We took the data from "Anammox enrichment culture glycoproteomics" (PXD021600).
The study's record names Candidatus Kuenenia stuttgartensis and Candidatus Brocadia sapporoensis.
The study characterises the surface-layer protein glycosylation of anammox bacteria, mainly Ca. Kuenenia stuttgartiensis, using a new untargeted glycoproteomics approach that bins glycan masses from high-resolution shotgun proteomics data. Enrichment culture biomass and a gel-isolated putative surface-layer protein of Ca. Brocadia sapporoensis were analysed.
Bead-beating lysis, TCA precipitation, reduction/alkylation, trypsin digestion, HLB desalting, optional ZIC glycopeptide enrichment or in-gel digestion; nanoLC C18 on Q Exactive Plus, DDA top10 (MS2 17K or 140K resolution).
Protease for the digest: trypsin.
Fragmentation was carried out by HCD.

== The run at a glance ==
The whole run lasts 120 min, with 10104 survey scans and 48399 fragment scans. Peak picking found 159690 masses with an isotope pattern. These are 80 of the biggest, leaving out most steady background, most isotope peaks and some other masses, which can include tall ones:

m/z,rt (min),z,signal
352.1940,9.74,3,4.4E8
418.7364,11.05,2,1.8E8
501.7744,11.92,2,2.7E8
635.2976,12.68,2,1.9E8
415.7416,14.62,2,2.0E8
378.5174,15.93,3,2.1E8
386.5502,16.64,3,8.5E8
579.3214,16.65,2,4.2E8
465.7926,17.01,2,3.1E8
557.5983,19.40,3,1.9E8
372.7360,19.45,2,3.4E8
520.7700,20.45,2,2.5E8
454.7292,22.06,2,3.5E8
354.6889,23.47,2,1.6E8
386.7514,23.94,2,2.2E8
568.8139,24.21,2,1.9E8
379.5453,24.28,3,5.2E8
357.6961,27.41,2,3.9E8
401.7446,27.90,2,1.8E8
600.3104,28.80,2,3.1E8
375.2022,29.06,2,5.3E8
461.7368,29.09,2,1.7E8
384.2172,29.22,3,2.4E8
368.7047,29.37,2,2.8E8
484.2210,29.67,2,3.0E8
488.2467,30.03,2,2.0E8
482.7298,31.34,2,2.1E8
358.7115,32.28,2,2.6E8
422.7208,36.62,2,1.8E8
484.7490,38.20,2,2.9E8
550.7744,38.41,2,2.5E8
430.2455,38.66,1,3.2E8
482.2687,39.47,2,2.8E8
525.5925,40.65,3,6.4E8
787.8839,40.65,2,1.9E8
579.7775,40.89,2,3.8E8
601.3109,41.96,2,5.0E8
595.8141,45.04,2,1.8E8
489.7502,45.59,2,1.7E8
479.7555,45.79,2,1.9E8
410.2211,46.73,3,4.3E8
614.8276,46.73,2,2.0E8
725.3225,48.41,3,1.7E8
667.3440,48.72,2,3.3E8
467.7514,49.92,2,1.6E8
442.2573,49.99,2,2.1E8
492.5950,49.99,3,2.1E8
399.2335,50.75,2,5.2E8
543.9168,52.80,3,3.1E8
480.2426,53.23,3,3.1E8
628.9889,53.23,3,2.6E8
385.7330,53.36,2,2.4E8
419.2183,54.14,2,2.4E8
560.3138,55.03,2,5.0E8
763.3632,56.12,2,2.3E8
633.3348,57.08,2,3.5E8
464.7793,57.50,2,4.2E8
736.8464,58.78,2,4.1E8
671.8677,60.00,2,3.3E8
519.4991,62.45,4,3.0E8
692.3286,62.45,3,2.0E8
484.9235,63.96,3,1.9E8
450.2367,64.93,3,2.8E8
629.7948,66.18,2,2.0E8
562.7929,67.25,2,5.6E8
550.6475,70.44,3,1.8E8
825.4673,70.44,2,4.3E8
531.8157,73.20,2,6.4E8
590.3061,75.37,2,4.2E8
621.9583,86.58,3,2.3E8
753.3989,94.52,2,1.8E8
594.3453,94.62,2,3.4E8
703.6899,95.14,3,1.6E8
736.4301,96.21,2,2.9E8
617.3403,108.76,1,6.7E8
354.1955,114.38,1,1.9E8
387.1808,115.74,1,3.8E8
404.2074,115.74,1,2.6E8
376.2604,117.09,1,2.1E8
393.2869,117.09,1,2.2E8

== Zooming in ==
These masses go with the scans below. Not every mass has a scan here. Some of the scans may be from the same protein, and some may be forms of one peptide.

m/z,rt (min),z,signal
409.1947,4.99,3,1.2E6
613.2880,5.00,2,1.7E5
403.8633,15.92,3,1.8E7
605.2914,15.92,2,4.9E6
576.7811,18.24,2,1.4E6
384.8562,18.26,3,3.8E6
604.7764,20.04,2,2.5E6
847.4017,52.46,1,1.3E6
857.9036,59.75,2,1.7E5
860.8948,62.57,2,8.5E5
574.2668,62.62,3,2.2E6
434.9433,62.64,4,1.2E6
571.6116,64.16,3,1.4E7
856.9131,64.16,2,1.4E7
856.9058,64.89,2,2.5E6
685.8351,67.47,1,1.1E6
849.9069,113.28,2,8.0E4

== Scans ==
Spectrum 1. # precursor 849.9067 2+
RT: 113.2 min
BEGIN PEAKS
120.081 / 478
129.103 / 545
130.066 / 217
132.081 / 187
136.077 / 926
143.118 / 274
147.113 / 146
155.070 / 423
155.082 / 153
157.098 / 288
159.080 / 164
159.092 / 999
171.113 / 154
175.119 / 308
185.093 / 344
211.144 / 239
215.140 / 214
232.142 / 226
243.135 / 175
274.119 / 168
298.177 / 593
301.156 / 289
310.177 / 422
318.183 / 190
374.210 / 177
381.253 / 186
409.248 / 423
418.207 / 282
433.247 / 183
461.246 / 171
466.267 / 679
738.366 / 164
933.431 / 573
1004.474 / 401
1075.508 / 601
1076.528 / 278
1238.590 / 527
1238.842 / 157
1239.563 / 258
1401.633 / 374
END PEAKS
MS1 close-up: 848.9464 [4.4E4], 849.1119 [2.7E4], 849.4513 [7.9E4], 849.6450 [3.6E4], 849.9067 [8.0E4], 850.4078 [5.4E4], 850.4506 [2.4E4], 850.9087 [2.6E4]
Best match: SPIYYAAGSIEEGEGR
Estimated confidence: 0.99
From: Hydrazine synthase subunit alpha (kuste2861, Q1Q0T2, Kuenenia stuttgartiensis)
Peak annotations:
BEGIN PEAKS
120.081 / 478 ?
129.103 / 545 ?
130.066 / 217 ?
132.081 / 187 ?
136.077 / 926 imm Y
143.118 / 274 ?
147.113 / 146 ?
155.070 / 423 ?
155.082 / 153 ?
157.098 / 288 a2
159.080 / 164 ?
159.092 / 999 ?
171.113 / 154 ?
175.119 / 308 y1
185.093 / 344 b2
211.144 / 239 ?
215.140 / 214 ?
232.142 / 226 y2
243.135 / 175 ?
274.119 / 168 ?
298.177 / 593 b3
301.156 / 289 ?
310.177 / 422 ?
318.183 / 190 ?
374.210 / 177 int(PIY)
381.253 / 186 ?
409.248 / 423 ?
418.207 / 282 y4
433.247 / 183 a4
461.246 / 171 b4
466.267 / 679 ?
738.366 / 164 ?
933.431 / 573 y9
1004.474 / 401 y10
1075.508 / 601 y11
1076.528 / 278 ?
1238.590 / 527 ?
1238.842 / 157 ?
1239.563 / 258 ?
1401.633 / 374 y13
END PEAKS

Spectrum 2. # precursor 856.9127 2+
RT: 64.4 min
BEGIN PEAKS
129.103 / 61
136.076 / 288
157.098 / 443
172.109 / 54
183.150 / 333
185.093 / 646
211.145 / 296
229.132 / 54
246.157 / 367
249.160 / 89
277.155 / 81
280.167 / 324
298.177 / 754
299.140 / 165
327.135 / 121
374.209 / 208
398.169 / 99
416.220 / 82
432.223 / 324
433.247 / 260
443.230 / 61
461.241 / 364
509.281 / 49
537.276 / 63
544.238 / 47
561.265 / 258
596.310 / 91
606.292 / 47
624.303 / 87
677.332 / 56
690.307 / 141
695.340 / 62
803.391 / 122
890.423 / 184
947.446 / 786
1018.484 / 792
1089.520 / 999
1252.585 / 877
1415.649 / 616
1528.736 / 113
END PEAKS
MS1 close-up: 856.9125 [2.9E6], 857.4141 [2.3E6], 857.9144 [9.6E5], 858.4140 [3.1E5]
Compared with scan 1, the neutral mass is about 14.01 Da heavier. The peaks in common include scan 1's b2, b3 and b4. Moved by the same mass: that scan's y2 to 246.157, y4 to 432.223, y9 to 947.446, y10 to 1018.484, y11 to 1089.520.
Best match: SPIYYAAGSIEEGEGR(+14.02)
Estimated confidence: 0.85
From: Hydrazine synthase subunit alpha (kuste2861, Q1Q0T2, Kuenenia stuttgartiensis)
Peak annotations:
BEGIN PEAKS
129.103 / 61 ?
136.076 / 288 imm Y
157.098 / 443 a2
172.109 / 54 y1-NH3
183.150 / 333 int(PI-CO)
185.093 / 646 b2
211.145 / 296 int(PI)
229.132 / 54 y2-NH3
246.157 / 367 y2
249.160 / 89 int(IY-CO)
277.155 / 81 int(IY)
280.167 / 324 b3-H2O
298.177 / 754 b3
299.140 / 165 int(YY-CO)
327.135 / 121 int(YY)
374.209 / 208 int(PIY)
398.169 / 99 int(YYA)
416.220 / 82 ?
432.223 / 324 y4
433.247 / 260 a4
443.230 / 61 b4-H2O
461.241 / 364 b4
509.281 / 49 ?
537.276 / 63 int(PIYY)
544.238 / 47 y5-NH3
561.265 / 258 y5
596.310 / 91 a5
606.292 / 47 b5-H2O
624.303 / 87 b5
677.332 / 56 b6-H2O
690.307 / 141 y6
695.340 / 62 b6
803.391 / 122 y7
890.423 / 184 y8
947.446 / 786 y9
1018.484 / 792 y10
1089.520 / 999 y11
1252.585 / 877 y12
1415.649 / 616 y13
1528.736 / 113 y14
END PEAKS

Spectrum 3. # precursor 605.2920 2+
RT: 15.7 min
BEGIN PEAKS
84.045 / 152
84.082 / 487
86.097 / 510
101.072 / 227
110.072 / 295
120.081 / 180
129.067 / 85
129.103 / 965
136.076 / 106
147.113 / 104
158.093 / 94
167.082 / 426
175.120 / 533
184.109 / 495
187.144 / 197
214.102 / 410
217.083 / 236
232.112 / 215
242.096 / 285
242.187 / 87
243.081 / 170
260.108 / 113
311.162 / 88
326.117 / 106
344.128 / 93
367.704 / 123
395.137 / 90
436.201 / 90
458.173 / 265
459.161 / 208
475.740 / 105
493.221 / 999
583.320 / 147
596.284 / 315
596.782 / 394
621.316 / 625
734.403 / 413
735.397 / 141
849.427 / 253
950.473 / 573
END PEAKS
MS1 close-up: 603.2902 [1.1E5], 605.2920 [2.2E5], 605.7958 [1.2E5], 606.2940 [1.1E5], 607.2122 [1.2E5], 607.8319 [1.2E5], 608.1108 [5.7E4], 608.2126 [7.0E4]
Best match: QMTDLKGTC(+57.02)R
Estimated confidence: 0.99
From: Hydrazine synthase subunit alpha (kuste2861, Q1Q0T2, Kuenenia stuttgartiensis)
Peak annotations:
BEGIN PEAKS
84.045 / 152 imm Q-NH3
84.082 / 487 imm K-NH3
86.097 / 510 imm L/I
101.072 / 227 a1
110.072 / 295 ?
120.081 / 180 ?
129.067 / 85 ?
129.103 / 965 ?
136.076 / 106 ?
147.113 / 104 ?
158.093 / 94 y1-NH3
167.082 / 426 ?
175.120 / 533 y1
184.109 / 495 ?
187.144 / 197 ?
214.102 / 410 ?
217.083 / 236 int(TD)
232.112 / 215 a2
242.096 / 285 b2-H2O
242.187 / 87 int(LK)
243.081 / 170 b2-NH3
260.108 / 113 b2
311.162 / 88 y5++
326.117 / 106 ?
344.128 / 93 b3-NH3
367.704 / 123 y6++
395.137 / 90 ?
436.201 / 90 y3
458.173 / 265 b4-H2O
459.161 / 208 b4-NH3
475.740 / 105 y8++
493.221 / 999 y4
583.320 / 147 ?
596.284 / 315 p-H2O++
596.782 / 394 p-NH3++
621.316 / 625 y5
734.403 / 413 y6
735.397 / 141 ?
849.427 / 253 y7
950.473 / 573 y8
END PEAKS

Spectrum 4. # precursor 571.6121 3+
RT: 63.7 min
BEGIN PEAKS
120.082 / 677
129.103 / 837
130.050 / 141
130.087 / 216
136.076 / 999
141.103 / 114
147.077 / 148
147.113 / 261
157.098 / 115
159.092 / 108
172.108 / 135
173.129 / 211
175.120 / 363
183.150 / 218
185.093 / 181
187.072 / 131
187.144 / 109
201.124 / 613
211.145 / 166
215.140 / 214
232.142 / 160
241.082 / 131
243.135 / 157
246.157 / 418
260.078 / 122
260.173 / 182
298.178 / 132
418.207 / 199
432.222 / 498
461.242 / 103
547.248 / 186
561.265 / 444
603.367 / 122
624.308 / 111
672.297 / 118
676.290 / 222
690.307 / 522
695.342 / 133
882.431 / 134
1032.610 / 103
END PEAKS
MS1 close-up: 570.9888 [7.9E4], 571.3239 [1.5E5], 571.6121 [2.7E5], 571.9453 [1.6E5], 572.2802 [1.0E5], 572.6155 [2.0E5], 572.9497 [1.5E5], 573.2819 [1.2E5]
Same neutral mass as scan 2, at another charge. A modification may sit on another residue here, which would move the fragments between the two sites. Shared peaks include scan 2's b2, b3, b4, b5, b6, y4, y5 and y6.
Best match: SPIYYAAGSIEEGE(+14.02)GR
Estimated confidence: 0.55
Not ruled out: SPIYYAAGSIEE(+14.02)GEGR, probability 0.20; SPIYYAAGSIE(+14.02)EGEGR, probability 0.05
Too few site-determining ions to place the modification firmly.
From: Hydrazine synthase subunit alpha (kuste2861, Q1Q0T2, Kuenenia stuttgartiensis), if the peptide is right
Peak annotations (top candidate):
BEGIN PEAKS
120.082 / 677 ?
129.103 / 837 ?
130.050 / 141 ?
130.087 / 216 ?
136.076 / 999 imm Y
141.103 / 114 ?
147.077 / 148 ?
147.113 / 261 ?
157.098 / 115 a2
159.092 / 108 ?
172.108 / 135 ?
173.129 / 211 ?
175.120 / 363 y1
183.150 / 218 ?
185.093 / 181 b2
187.072 / 131 ?
187.144 / 109 ?
201.124 / 613 ?
211.145 / 166 ?
215.140 / 214 ?
232.142 / 160 y2
241.082 / 131 ?
243.135 / 157 ?
246.157 / 418 ?
260.078 / 122 ?
260.173 / 182 ?
298.178 / 132 b3
418.207 / 199 ?
432.222 / 498 y4
461.242 / 103 b4
547.248 / 186 ?
561.265 / 444 y5
603.367 / 122 ?
624.308 / 111 b5
672.297 / 118 y6-H2O
676.290 / 222 ?
690.307 / 522 y6
695.342 / 133 b6
882.431 / 134 ?
1032.610 / 103 ?
END PEAKS

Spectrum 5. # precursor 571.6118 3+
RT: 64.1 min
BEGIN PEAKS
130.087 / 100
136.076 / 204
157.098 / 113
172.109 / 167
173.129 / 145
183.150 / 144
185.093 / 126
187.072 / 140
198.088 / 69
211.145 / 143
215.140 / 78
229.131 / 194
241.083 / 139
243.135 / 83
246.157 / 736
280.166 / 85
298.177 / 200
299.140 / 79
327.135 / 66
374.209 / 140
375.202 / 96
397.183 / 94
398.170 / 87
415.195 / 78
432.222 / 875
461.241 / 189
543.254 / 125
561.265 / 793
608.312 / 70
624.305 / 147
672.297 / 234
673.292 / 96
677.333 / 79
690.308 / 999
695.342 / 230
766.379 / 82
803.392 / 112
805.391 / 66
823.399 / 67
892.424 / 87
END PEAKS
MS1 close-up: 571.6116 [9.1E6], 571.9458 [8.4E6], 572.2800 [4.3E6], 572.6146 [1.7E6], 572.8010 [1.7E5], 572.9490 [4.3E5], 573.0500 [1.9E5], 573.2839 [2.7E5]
Same neutral mass as scan 2, at another charge and at about the same time. Recurring here: that scan's b4, b5, b6, y2, y4, y5, y6 and y7.
Best match: SPIYYAAGSIEEGEGR(+14.02)
Estimated confidence: 0.85
From: Hydrazine synthase subunit alpha (kuste2861, Q1Q0T2, Kuenenia stuttgartiensis)
Peak annotations:
BEGIN PEAKS
130.087 / 100 ?
136.076 / 204 imm Y
157.098 / 113 a2
172.109 / 167 y1-NH3
173.129 / 145 ?
183.150 / 144 int(PI-CO)
185.093 / 126 b2
187.072 / 140 int(EG)
198.088 / 69 ?
211.145 / 143 int(PI)
215.140 / 78 int(IE-CO)
229.131 / 194 y2-NH3
241.083 / 139 ?
243.135 / 83 int(IE)
246.157 / 736 y2
280.166 / 85 b3-H2O
298.177 / 200 b3
299.140 / 79 int(YY-CO)
327.135 / 66 int(YY)
374.209 / 140 int(PIY)
375.202 / 96 y3
397.183 / 94 ?
398.170 / 87 int(YYA)
415.195 / 78 y4-NH3
432.222 / 875 y4
461.241 / 189 b4
543.254 / 125 y5-H2O
561.265 / 793 y5
608.312 / 70 int(PIYYA)
624.305 / 147 b5
672.297 / 234 y6-H2O
673.292 / 96 ?
677.333 / 79 b6-H2O
690.308 / 999 y6
695.342 / 230 b6
766.379 / 82 b7
803.392 / 112 y7
805.391 / 66 b8-H2O
823.399 / 67 b8
892.424 / 87 b9-H2O
END PEAKS

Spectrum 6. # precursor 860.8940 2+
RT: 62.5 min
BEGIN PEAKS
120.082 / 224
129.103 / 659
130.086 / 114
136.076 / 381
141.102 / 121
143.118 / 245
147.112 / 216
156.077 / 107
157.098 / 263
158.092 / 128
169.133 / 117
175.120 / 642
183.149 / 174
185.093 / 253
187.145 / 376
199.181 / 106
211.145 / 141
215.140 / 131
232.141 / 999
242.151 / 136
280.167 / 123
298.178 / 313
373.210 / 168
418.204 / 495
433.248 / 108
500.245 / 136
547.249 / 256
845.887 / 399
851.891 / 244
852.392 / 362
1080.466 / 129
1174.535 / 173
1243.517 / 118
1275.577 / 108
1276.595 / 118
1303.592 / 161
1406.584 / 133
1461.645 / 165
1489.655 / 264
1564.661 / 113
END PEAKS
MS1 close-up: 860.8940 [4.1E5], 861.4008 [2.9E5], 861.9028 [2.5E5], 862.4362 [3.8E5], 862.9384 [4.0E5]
Best match: SPIYYAAGSIEEGEGR + a sodium ion in place of a proton (+21.982 Da) (site open)
Estimated confidence: 0.30
From: Hydrazine synthase subunit alpha (kuste2861, Q1Q0T2, Kuenenia stuttgartiensis), if the peptide is right
Peak annotations:
BEGIN PEAKS
120.082 / 224 ?
129.103 / 659 ?
130.086 / 114 ?
136.076 / 381 imm Y
141.102 / 121 ?
143.118 / 245 ?
147.112 / 216 ?
156.077 / 107 ?
157.098 / 263 a2
158.092 / 128 y1-NH3
169.133 / 117 ?
175.120 / 642 y1
183.149 / 174 int(PI-CO)
185.093 / 253 b2
187.145 / 376 ?
199.181 / 106 ?
211.145 / 141 int(PI)
215.140 / 131 ?
232.141 / 999 y2
242.151 / 136 ?
280.167 / 123 b3-H2O
298.178 / 313 b3
373.210 / 168 ?
418.204 / 495 y4
433.248 / 108 ?
500.245 / 136 ?
547.249 / 256 y5
845.887 / 399 ?
851.891 / 244 p-H2O++
852.392 / 362 p-NH3++
1080.466 / 129 y11-NH3
1174.535 / 173 b11
1243.517 / 118 y12-NH3
1275.577 / 108 ?
1276.595 / 118 ?
1303.592 / 161 b12
1406.584 / 133 y13-NH3
1461.645 / 165 ?
1489.655 / 264 b14
1564.661 / 113 ?
END PEAKS

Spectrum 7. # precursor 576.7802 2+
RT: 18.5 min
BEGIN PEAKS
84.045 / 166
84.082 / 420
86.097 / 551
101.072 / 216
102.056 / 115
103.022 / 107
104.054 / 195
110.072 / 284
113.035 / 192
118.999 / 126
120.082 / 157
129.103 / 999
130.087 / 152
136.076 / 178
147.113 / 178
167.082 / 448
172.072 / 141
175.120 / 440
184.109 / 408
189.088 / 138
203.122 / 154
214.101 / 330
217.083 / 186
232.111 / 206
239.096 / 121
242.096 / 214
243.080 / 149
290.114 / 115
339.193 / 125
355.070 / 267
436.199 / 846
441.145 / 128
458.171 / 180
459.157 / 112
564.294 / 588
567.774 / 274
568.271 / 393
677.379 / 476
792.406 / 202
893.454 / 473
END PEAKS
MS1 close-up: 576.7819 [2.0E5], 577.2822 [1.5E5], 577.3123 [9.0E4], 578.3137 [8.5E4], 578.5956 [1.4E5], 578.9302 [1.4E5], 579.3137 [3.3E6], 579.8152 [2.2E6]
Against scan 3, the neutral mass is about 57.02 Da lighter. The peaks in common include scan 3's y1. Moved by the same mass, divided by the ion's charge: scan 3's y4 to 436.199, y5 to 564.294, y6 to 677.379, y6++ to 339.193, y7 to 792.406.
Best match: QMTDLKGTCR
Estimated confidence: 0.99
From: Hydrazine synthase subunit alpha (kuste2861, Q1Q0T2, Kuenenia stuttgartiensis)
Peak annotations:
BEGIN PEAKS
84.045 / 166 imm Q-NH3
84.082 / 420 imm K-NH3
86.097 / 551 imm L/I
101.072 / 216 a1
102.056 / 115 ?
103.022 / 107 ?
104.054 / 195 imm M
110.072 / 284 ?
113.035 / 192 ?
118.999 / 126 ?
120.082 / 157 ?
129.103 / 999 ?
130.087 / 152 ?
136.076 / 178 ?
147.113 / 178 ?
167.082 / 448 ?
172.072 / 141 ?
175.120 / 440 y1
184.109 / 408 ?
189.088 / 138 int(TD-CO)
203.122 / 154 ?
214.101 / 330 ?
217.083 / 186 int(TD)
232.111 / 206 a2
239.096 / 121 ?
242.096 / 214 b2-H2O
243.080 / 149 b2-NH3
290.114 / 115 ?
339.193 / 125 y6++
355.070 / 267 ?
436.199 / 846 y4
441.145 / 128 ?
458.171 / 180 b4-H2O
459.157 / 112 b4-NH3
564.294 / 588 y5
567.774 / 274 p-H2O++
568.271 / 393 p-NH3++
677.379 / 476 y6
792.406 / 202 y7
893.454 / 473 y8
END PEAKS

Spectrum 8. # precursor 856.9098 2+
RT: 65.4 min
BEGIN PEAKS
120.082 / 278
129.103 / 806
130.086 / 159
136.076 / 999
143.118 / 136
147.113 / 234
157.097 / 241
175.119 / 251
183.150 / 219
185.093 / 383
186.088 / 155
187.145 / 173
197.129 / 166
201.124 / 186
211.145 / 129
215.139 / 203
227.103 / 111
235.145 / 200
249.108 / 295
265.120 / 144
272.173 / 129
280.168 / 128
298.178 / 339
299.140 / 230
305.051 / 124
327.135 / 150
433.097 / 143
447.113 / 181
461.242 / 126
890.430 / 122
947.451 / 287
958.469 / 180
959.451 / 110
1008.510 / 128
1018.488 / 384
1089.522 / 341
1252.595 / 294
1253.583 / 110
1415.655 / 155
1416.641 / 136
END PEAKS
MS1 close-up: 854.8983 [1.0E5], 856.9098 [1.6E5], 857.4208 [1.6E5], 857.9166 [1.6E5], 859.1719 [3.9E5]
Best match: SPIYYAAGSIEEGE(+14.02)GR
Estimated confidence: 0.30
Not ruled out: SPIYYAAGSIE(+14.02)EGEGR, probability 0.30; SPIYYAAGSIEE(+14.02)GEGR, probability 0.30
Too few site-determining ions to place the modification firmly.
From: Hydrazine synthase subunit alpha (kuste2861, Q1Q0T2, Kuenenia stuttgartiensis)
Peak annotations (top candidate):
BEGIN PEAKS
120.082 / 278 ?
129.103 / 806 ?
130.086 / 159 ?
136.076 / 999 imm Y
143.118 / 136 ?
147.113 / 234 ?
157.097 / 241 a2
175.119 / 251 y1
183.150 / 219 int(PI-CO)
185.093 / 383 b2
186.088 / 155 ?
187.145 / 173 ?
197.129 / 166 ?
201.124 / 186 int(SI)
211.145 / 129 int(PI)
215.139 / 203 ?
227.103 / 111 ?
235.145 / 200 ?
249.108 / 295 ?
265.120 / 144 ?
272.173 / 129 ?
280.168 / 128 b3-H2O
298.178 / 339 b3
299.140 / 230 int(YY-CO)
305.051 / 124 ?
327.135 / 150 int(YY)
433.097 / 143 ?
447.113 / 181 ?
461.242 / 126 b4
890.430 / 122 y8
947.451 / 287 y9
958.469 / 180 ?
959.451 / 110 ?
1008.510 / 128 ?
1018.488 / 384 y10
1089.522 / 341 y11
1252.595 / 294 y12
1253.583 / 110 ?
1415.655 / 155 y13
1416.641 / 136 ?
END PEAKS

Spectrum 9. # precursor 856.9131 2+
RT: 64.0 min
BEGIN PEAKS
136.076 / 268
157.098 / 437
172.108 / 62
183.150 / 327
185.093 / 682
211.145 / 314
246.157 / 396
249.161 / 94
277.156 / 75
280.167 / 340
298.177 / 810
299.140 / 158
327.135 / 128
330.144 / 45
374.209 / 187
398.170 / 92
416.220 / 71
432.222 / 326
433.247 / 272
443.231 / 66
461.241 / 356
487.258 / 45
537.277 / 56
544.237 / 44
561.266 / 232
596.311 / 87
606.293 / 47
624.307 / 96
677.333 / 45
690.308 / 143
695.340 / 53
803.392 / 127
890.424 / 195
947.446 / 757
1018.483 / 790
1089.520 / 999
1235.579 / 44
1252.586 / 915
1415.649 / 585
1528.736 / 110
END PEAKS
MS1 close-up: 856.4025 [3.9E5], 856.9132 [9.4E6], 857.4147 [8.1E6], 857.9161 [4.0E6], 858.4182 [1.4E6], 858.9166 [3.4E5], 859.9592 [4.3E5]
The same precursor as scan 2 and at about the same time. Recurring here: scan 2's y7, y8, y9, y10, y11, y12, y13 and y14.
Best match: SPIYYAAGSIEEGEGR(+14.02)
Estimated confidence: 0.85
From: Hydrazine synthase subunit alpha (kuste2861, Q1Q0T2, Kuenenia stuttgartiensis)
Peak annotations:
BEGIN PEAKS
136.076 / 268 imm Y
157.098 / 437 a2
172.108 / 62 y1-NH3
183.150 / 327 int(PI-CO)
185.093 / 682 b2
211.145 / 314 int(PI)
246.157 / 396 y2
249.161 / 94 int(IY-CO)
277.156 / 75 int(IY)
280.167 / 340 b3-H2O
298.177 / 810 b3
299.140 / 158 int(YY-CO)
327.135 / 128 int(YY)
330.144 / 45 ?
374.209 / 187 int(PIY)
398.170 / 92 int(YYA)
416.220 / 71 ?
432.222 / 326 y4
433.247 / 272 a4
443.231 / 66 b4-H2O
461.241 / 356 b4
487.258 / 45 ?
537.277 / 56 int(PIYY)
544.237 / 44 y5-NH3
561.266 / 232 y5
596.311 / 87 a5
606.293 / 47 b5-H2O
624.307 / 96 b5
677.333 / 45 b6-H2O
690.308 / 143 y6
695.340 / 53 b6
803.392 / 127 y7
890.424 / 195 y8
947.446 / 757 y9
1018.483 / 790 y10
1089.520 / 999 y11
1235.579 / 44 ?
1252.586 / 915 y12
1415.649 / 585 y13
1528.736 / 110 y14
END PEAKS

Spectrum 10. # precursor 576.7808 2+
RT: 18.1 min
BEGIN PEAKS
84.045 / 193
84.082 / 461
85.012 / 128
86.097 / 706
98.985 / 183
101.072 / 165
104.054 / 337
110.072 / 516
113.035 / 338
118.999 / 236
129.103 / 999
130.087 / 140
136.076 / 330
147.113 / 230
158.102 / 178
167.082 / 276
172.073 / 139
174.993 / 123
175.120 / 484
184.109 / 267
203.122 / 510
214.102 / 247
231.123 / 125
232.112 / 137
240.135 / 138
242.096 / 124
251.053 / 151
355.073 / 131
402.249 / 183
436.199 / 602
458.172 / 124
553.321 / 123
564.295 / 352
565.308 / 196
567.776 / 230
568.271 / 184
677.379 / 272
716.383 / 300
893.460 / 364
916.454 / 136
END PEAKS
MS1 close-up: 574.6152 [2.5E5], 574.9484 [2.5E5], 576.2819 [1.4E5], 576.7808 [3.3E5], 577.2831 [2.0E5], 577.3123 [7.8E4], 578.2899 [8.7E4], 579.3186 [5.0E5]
Same precursor as scan 7 and at about the same time. Shared peaks include scan 7's y1, y4, y5, y6 and y8.
Best match: QMTDLKGTCR
Estimated confidence: 0.99
From: Hydrazine synthase subunit alpha (kuste2861, Q1Q0T2, Kuenenia stuttgartiensis)
Peak annotations:
BEGIN PEAKS
84.045 / 193 imm Q-NH3
84.082 / 461 imm K-NH3
85.012 / 128 ?
86.097 / 706 imm L/I
98.985 / 183 ?
101.072 / 165 a1
104.054 / 337 imm M
110.072 / 516 ?
113.035 / 338 ?
118.999 / 236 ?
129.103 / 999 ?
130.087 / 140 ?
136.076 / 330 ?
147.113 / 230 ?
158.102 / 178 ?
167.082 / 276 ?
172.073 / 139 ?
174.993 / 123 ?
175.120 / 484 y1
184.109 / 267 ?
203.122 / 510 ?
214.102 / 247 ?
231.123 / 125 ?
232.112 / 137 a2
240.135 / 138 ?
242.096 / 124 b2-H2O
251.053 / 151 ?
355.073 / 131 ?
402.249 / 183 ?
436.199 / 602 y4
458.172 / 124 b4-H2O
553.321 / 123 ?
564.295 / 352 y5
565.308 / 196 ?
567.776 / 230 p-H2O++
568.271 / 184 p-NH3++
677.379 / 272 y6
716.383 / 300 ?
893.460 / 364 y8
916.454 / 136 ?
END PEAKS

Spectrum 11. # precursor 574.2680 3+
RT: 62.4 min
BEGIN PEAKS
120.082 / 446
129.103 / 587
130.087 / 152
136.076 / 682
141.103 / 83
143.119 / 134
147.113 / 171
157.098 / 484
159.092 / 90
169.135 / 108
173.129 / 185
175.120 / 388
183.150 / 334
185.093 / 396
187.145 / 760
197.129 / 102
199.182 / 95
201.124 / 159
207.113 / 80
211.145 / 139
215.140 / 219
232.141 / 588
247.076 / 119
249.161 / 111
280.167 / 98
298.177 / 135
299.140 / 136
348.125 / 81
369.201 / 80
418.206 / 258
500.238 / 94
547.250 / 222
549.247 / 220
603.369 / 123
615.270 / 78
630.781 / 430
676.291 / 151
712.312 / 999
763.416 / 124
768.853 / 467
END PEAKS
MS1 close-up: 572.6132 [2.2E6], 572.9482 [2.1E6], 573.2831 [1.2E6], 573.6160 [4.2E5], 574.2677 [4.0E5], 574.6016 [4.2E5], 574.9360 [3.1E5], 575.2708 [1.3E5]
Compared with scan 1, the neutral mass is about 21.98 Da heavier. Recurring here: scan 1's b2, b3, y1, y2 and y4.
Best match: SPIYYAAGSIEEGEGR plus a sodium ion in place of a proton (+21.982 Da), site not determined
Estimated confidence: 0.90
From: Hydrazine synthase subunit alpha (kuste2861, Q1Q0T2, Kuenenia stuttgartiensis)
Peak annotations:
BEGIN PEAKS
120.082 / 446 ?
129.103 / 587 ?
130.087 / 152 ?
136.076 / 682 imm Y
141.103 / 83 ?
143.119 / 134 ?
147.113 / 171 ?
157.098 / 484 a2
159.092 / 90 ?
169.135 / 108 ?
173.129 / 185 int(SI-CO)
175.120 / 388 y1
183.150 / 334 int(PI-CO)
185.093 / 396 b2
187.145 / 760 ?
197.129 / 102 ?
199.182 / 95 ?
201.124 / 159 int(SI)
207.113 / 80 ?
211.145 / 139 int(PI)
215.140 / 219 ?
232.141 / 588 y2
247.076 / 119 ?
249.161 / 111 ?
280.167 / 98 b3-H2O
298.177 / 135 b3
299.140 / 136 ?
348.125 / 81 ?
369.201 / 80 ?
418.206 / 258 y4
500.238 / 94 ?
547.250 / 222 y5
549.247 / 220 y11++
603.369 / 123 ?
615.270 / 78 ?
630.781 / 430 y12++
676.291 / 151 ?
712.312 / 999 y13++
763.416 / 124 ?
768.853 / 467 y14++
END PEAKS

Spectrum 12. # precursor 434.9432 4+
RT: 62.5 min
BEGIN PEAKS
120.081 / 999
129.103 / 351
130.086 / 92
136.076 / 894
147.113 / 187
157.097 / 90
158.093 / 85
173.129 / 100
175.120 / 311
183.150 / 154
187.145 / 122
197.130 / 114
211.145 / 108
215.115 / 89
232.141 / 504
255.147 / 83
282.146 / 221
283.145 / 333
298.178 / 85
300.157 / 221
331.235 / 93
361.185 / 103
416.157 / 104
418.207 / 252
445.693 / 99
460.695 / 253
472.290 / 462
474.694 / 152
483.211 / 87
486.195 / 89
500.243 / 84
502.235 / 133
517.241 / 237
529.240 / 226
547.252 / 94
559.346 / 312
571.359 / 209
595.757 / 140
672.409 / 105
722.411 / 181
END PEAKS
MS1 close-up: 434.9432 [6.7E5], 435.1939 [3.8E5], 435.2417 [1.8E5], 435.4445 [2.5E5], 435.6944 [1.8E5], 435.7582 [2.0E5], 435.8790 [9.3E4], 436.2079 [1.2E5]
Best match: SPIYYAAGSIEEGEGR + a calcium ion in place of two protons (+37.947 Da) (site open)
Estimated confidence: 0.40
From: Hydrazine synthase subunit alpha (kuste2861, Q1Q0T2, Kuenenia stuttgartiensis), if the peptide is right
Peak annotations:
BEGIN PEAKS
120.081 / 999 ?
129.103 / 351 ?
130.086 / 92 ?
136.076 / 894 imm Y
147.113 / 187 ?
157.097 / 90 a2
158.093 / 85 y1-NH3
173.129 / 100 ?
175.120 / 311 y1
183.150 / 154 ?
187.145 / 122 ?
197.130 / 114 ?
211.145 / 108 ?
215.115 / 89 y2-NH3
232.141 / 504 y2
255.147 / 83 ?
282.146 / 221 ?
283.145 / 333 ?
298.178 / 85 b3
300.157 / 221 ?
331.235 / 93 ?
361.185 / 103 y3
416.157 / 104 ?
418.207 / 252 y4
445.693 / 99 ?
460.695 / 253 ?
472.290 / 462 ?
474.694 / 152 ?
483.211 / 87 ?
486.195 / 89 y9++
500.243 / 84 ?
502.235 / 133 ?
517.241 / 237 ?
529.240 / 226 y5-H2O
547.252 / 94 y5
559.346 / 312 ?
571.359 / 209 ?
595.757 / 140 ?
672.409 / 105 ?
722.411 / 181 ?
END PEAKS

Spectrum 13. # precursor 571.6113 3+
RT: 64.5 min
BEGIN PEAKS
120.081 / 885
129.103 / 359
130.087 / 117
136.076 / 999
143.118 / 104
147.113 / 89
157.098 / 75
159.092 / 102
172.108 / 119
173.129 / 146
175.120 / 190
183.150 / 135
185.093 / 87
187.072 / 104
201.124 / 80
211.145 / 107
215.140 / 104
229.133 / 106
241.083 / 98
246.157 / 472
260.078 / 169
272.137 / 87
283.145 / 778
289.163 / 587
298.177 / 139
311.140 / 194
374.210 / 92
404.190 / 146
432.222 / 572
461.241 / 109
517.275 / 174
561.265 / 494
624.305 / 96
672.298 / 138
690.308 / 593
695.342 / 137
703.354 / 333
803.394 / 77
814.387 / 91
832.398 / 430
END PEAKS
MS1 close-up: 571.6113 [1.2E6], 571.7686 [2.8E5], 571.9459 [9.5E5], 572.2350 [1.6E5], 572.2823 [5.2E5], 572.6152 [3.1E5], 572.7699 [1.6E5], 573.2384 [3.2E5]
Best match: SPIYYAAGSIEEGEGR(+14.02)
Estimated confidence: 0.45
Not ruled out: SPIYYAAGSIEEGE(+14.02)GR, probability 0.35
Too few site-determining ions to place the modification firmly.
From: Hydrazine synthase subunit alpha (kuste2861, Q1Q0T2, Kuenenia stuttgartiensis), if the peptide is right
Peak annotations (top candidate):
BEGIN PEAKS
120.081 / 885 ?
129.103 / 359 ?
130.087 / 117 ?
136.076 / 999 imm Y
143.118 / 104 ?
147.113 / 89 ?
157.098 / 75 a2
159.092 / 102 ?
172.108 / 119 y1-NH3
173.129 / 146 int(SI-CO)
175.120 / 190 ?
183.150 / 135 int(PI-CO)
185.093 / 87 b2
187.072 / 104 int(EG)
201.124 / 80 int(SI)
211.145 / 107 int(PI)
215.140 / 104 ?
229.133 / 106 y2-NH3
241.083 / 98 ?
246.157 / 472 y2
260.078 / 169 ?
272.137 / 87 ?
283.145 / 778 ?
289.163 / 587 ?
298.177 / 139 b3
311.140 / 194 ?
374.210 / 92 int(PIY)
404.190 / 146 ?
432.222 / 572 y4
461.241 / 109 b4
517.275 / 174 ?
561.265 / 494 y5
624.305 / 96 b5
672.298 / 138 y6-H2O
690.308 / 593 y6
695.342 / 137 b6
703.354 / 333 ?
803.394 / 77 y7
814.387 / 91 ?
832.398 / 430 ?
END PEAKS

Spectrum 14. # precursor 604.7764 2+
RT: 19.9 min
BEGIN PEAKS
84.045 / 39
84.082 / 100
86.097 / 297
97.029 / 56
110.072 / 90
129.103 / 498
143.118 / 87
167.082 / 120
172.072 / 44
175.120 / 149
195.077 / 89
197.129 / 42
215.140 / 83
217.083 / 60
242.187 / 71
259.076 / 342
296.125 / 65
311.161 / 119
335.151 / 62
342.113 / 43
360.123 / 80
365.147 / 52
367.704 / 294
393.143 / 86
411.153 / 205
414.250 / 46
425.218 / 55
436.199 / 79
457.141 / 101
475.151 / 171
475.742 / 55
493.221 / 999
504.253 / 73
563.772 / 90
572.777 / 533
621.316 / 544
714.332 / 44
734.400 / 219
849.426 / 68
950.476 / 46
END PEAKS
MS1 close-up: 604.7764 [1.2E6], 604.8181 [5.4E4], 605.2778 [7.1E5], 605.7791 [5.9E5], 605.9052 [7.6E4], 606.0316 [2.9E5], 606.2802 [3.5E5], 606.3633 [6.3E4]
Relative to scan 3, this peptide measures about 1.03 Da lighter. Shared peaks include scan 3's y4, y5, y5++, y6, y6++, y7, y8 and y8++. Shifted by that mass: that scan's b2 to 259.076.
Best match: (-17.03)-QM(+15.99)TDLKGTC(+57.02)R
Estimated confidence: 0.99
From: Hydrazine synthase subunit alpha (kuste2861, Q1Q0T2, Kuenenia stuttgartiensis)
Peak annotations:
BEGIN PEAKS
84.045 / 39 a1
84.082 / 100 imm K-NH3
86.097 / 297 imm L/I
97.029 / 56 ?
110.072 / 90 ?
129.103 / 498 ?
143.118 / 87 ?
167.082 / 120 ?
172.072 / 44 ?
175.120 / 149 y1
195.077 / 89 b2-CH4SO
197.129 / 42 ?
215.140 / 83 ?
217.083 / 60 int(TD)
242.187 / 71 int(LK)
259.076 / 342 b2
296.125 / 65 b3-CH4SO
311.161 / 119 y5++
335.151 / 62 y2
342.113 / 43 b3-H2O
360.123 / 80 b3
365.147 / 52 ?
367.704 / 294 y6++
393.143 / 86 ?
411.153 / 205 b4-CH4SO
414.250 / 46 ?
425.218 / 55 y7++
436.199 / 79 y3
457.141 / 101 b4-H2O
475.151 / 171 b4
475.742 / 55 y8++
493.221 / 999 y4
504.253 / 73 ?
563.772 / 90 ?
572.777 / 533 p-CH4SO++
621.316 / 544 y5
714.332 / 44 ?
734.400 / 219 y6
849.426 / 68 y7
950.476 / 46 y8
END PEAKS

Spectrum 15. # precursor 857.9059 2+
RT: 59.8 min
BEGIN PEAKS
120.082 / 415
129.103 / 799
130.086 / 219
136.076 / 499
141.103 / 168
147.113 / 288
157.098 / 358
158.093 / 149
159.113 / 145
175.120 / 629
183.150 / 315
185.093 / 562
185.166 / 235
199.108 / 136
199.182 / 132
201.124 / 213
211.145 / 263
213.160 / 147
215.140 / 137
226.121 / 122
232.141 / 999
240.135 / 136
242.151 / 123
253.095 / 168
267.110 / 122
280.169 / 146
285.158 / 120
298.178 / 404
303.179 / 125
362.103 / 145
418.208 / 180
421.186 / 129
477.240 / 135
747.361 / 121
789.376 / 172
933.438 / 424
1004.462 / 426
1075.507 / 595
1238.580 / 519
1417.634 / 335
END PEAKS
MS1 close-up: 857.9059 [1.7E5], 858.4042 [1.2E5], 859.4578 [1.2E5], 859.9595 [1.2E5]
Best match: unidentified

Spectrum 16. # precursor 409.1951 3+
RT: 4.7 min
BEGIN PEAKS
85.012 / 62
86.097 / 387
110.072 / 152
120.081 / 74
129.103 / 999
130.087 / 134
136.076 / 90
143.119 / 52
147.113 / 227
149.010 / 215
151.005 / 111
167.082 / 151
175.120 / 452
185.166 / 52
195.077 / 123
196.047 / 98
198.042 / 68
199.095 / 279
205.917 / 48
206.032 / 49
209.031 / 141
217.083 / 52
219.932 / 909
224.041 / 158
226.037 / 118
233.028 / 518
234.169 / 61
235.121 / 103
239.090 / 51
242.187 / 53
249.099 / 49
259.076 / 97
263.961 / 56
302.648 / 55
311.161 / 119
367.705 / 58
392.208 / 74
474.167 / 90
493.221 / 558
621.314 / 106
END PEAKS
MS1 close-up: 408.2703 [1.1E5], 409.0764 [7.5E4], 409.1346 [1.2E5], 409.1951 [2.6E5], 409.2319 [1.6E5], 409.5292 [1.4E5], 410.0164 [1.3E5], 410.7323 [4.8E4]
Relative to scan 3, the neutral mass is about 15.99 Da heavier. Recurring here: scan 3's y1, y4, y5, y5++ and y6++.
Best match: QM(+15.99)TDLKGTC(+57.02)R
Estimated confidence: 0.90
From: Hydrazine synthase subunit alpha (kuste2861, Q1Q0T2, Kuenenia stuttgartiensis)
Peak annotations:
BEGIN PEAKS
85.012 / 62 ?
86.097 / 387 imm L/I
110.072 / 152 ?
120.081 / 74 ?
129.103 / 999 ?
130.087 / 134 ?
136.076 / 90 ?
143.119 / 52 ?
147.113 / 227 ?
149.010 / 215 ?
151.005 / 111 ?
167.082 / 151 ?
175.120 / 452 y1
185.166 / 52 ?
195.077 / 123 ?
196.047 / 98 ?
198.042 / 68 ?
199.095 / 279 ?
205.917 / 48 ?
206.032 / 49 ?
209.031 / 141 ?
217.083 / 52 ?
219.932 / 909 ?
224.041 / 158 ?
226.037 / 118 ?
233.028 / 518 ?
234.169 / 61 ?
235.121 / 103 ?
239.090 / 51 ?
242.187 / 53 ?
249.099 / 49 ?
259.076 / 97 b2-NH3
263.961 / 56 ?
302.648 / 55 y5-NH3++
311.161 / 119 y5++
367.705 / 58 y6++
392.208 / 74 ?
474.167 / 90 b4-H2O
493.221 / 558 y4
621.314 / 106 y5
END PEAKS

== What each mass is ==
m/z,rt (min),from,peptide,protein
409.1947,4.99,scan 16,QM(+15.99)TDLKGTC(+57.02)R,kuste2861
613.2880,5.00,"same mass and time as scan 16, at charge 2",QM(+15.99)TDLKGTC(+57.02)R,kuste2861
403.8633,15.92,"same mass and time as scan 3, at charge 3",QMTDLKGTC(+57.02)R,kuste2861
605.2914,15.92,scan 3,QMTDLKGTC(+57.02)R,kuste2861
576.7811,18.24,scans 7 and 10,QMTDLKGTCR,kuste2861
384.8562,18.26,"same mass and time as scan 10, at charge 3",QMTDLKGTCR,kuste2861
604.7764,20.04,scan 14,(-17.03)-QM(+15.99)TDLKGTC(+57.02)R,kuste2861
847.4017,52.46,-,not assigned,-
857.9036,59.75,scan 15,not assigned,-
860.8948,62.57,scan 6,"SPIYYAAGSIEEGEGR, carrying a sodium ion in place of a proton (+21.982 Da) at an undetermined site (only a guess)","kuste2861, if the peptide is right"
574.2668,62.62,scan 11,"SPIYYAAGSIEEGEGR and a sodium ion in place of a proton (+21.982 Da), position not fixed by the fragments",kuste2861
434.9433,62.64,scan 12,"SPIYYAAGSIEEGEGR, carrying a calcium ion in place of two protons (+37.947 Da) at an undetermined site (only a guess)","kuste2861, if the peptide is right"
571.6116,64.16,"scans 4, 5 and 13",SPIYYAAGSIEEGEGR(+14.02),kuste2861
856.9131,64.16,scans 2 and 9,SPIYYAAGSIEEGEGR(+14.02),kuste2861
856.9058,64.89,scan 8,SPIYYAAGSIEEGE(+14.02)GR (site uncertain),kuste2861
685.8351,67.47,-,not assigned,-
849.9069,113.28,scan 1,SPIYYAAGSIEEGEGR,kuste2861

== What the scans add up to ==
- Scans 1, 2, 3, 5, 7, 8, 9, 10, 11, 14 and 16: 2 peptides of Hydrazine synthase subunit alpha (kuste2861, Q1Q0T2, Kuenenia stuttgartiensis). These scans cover residues 144-169 of its 809 residues. Scans 4, 6, 12 and 13 may belong here too.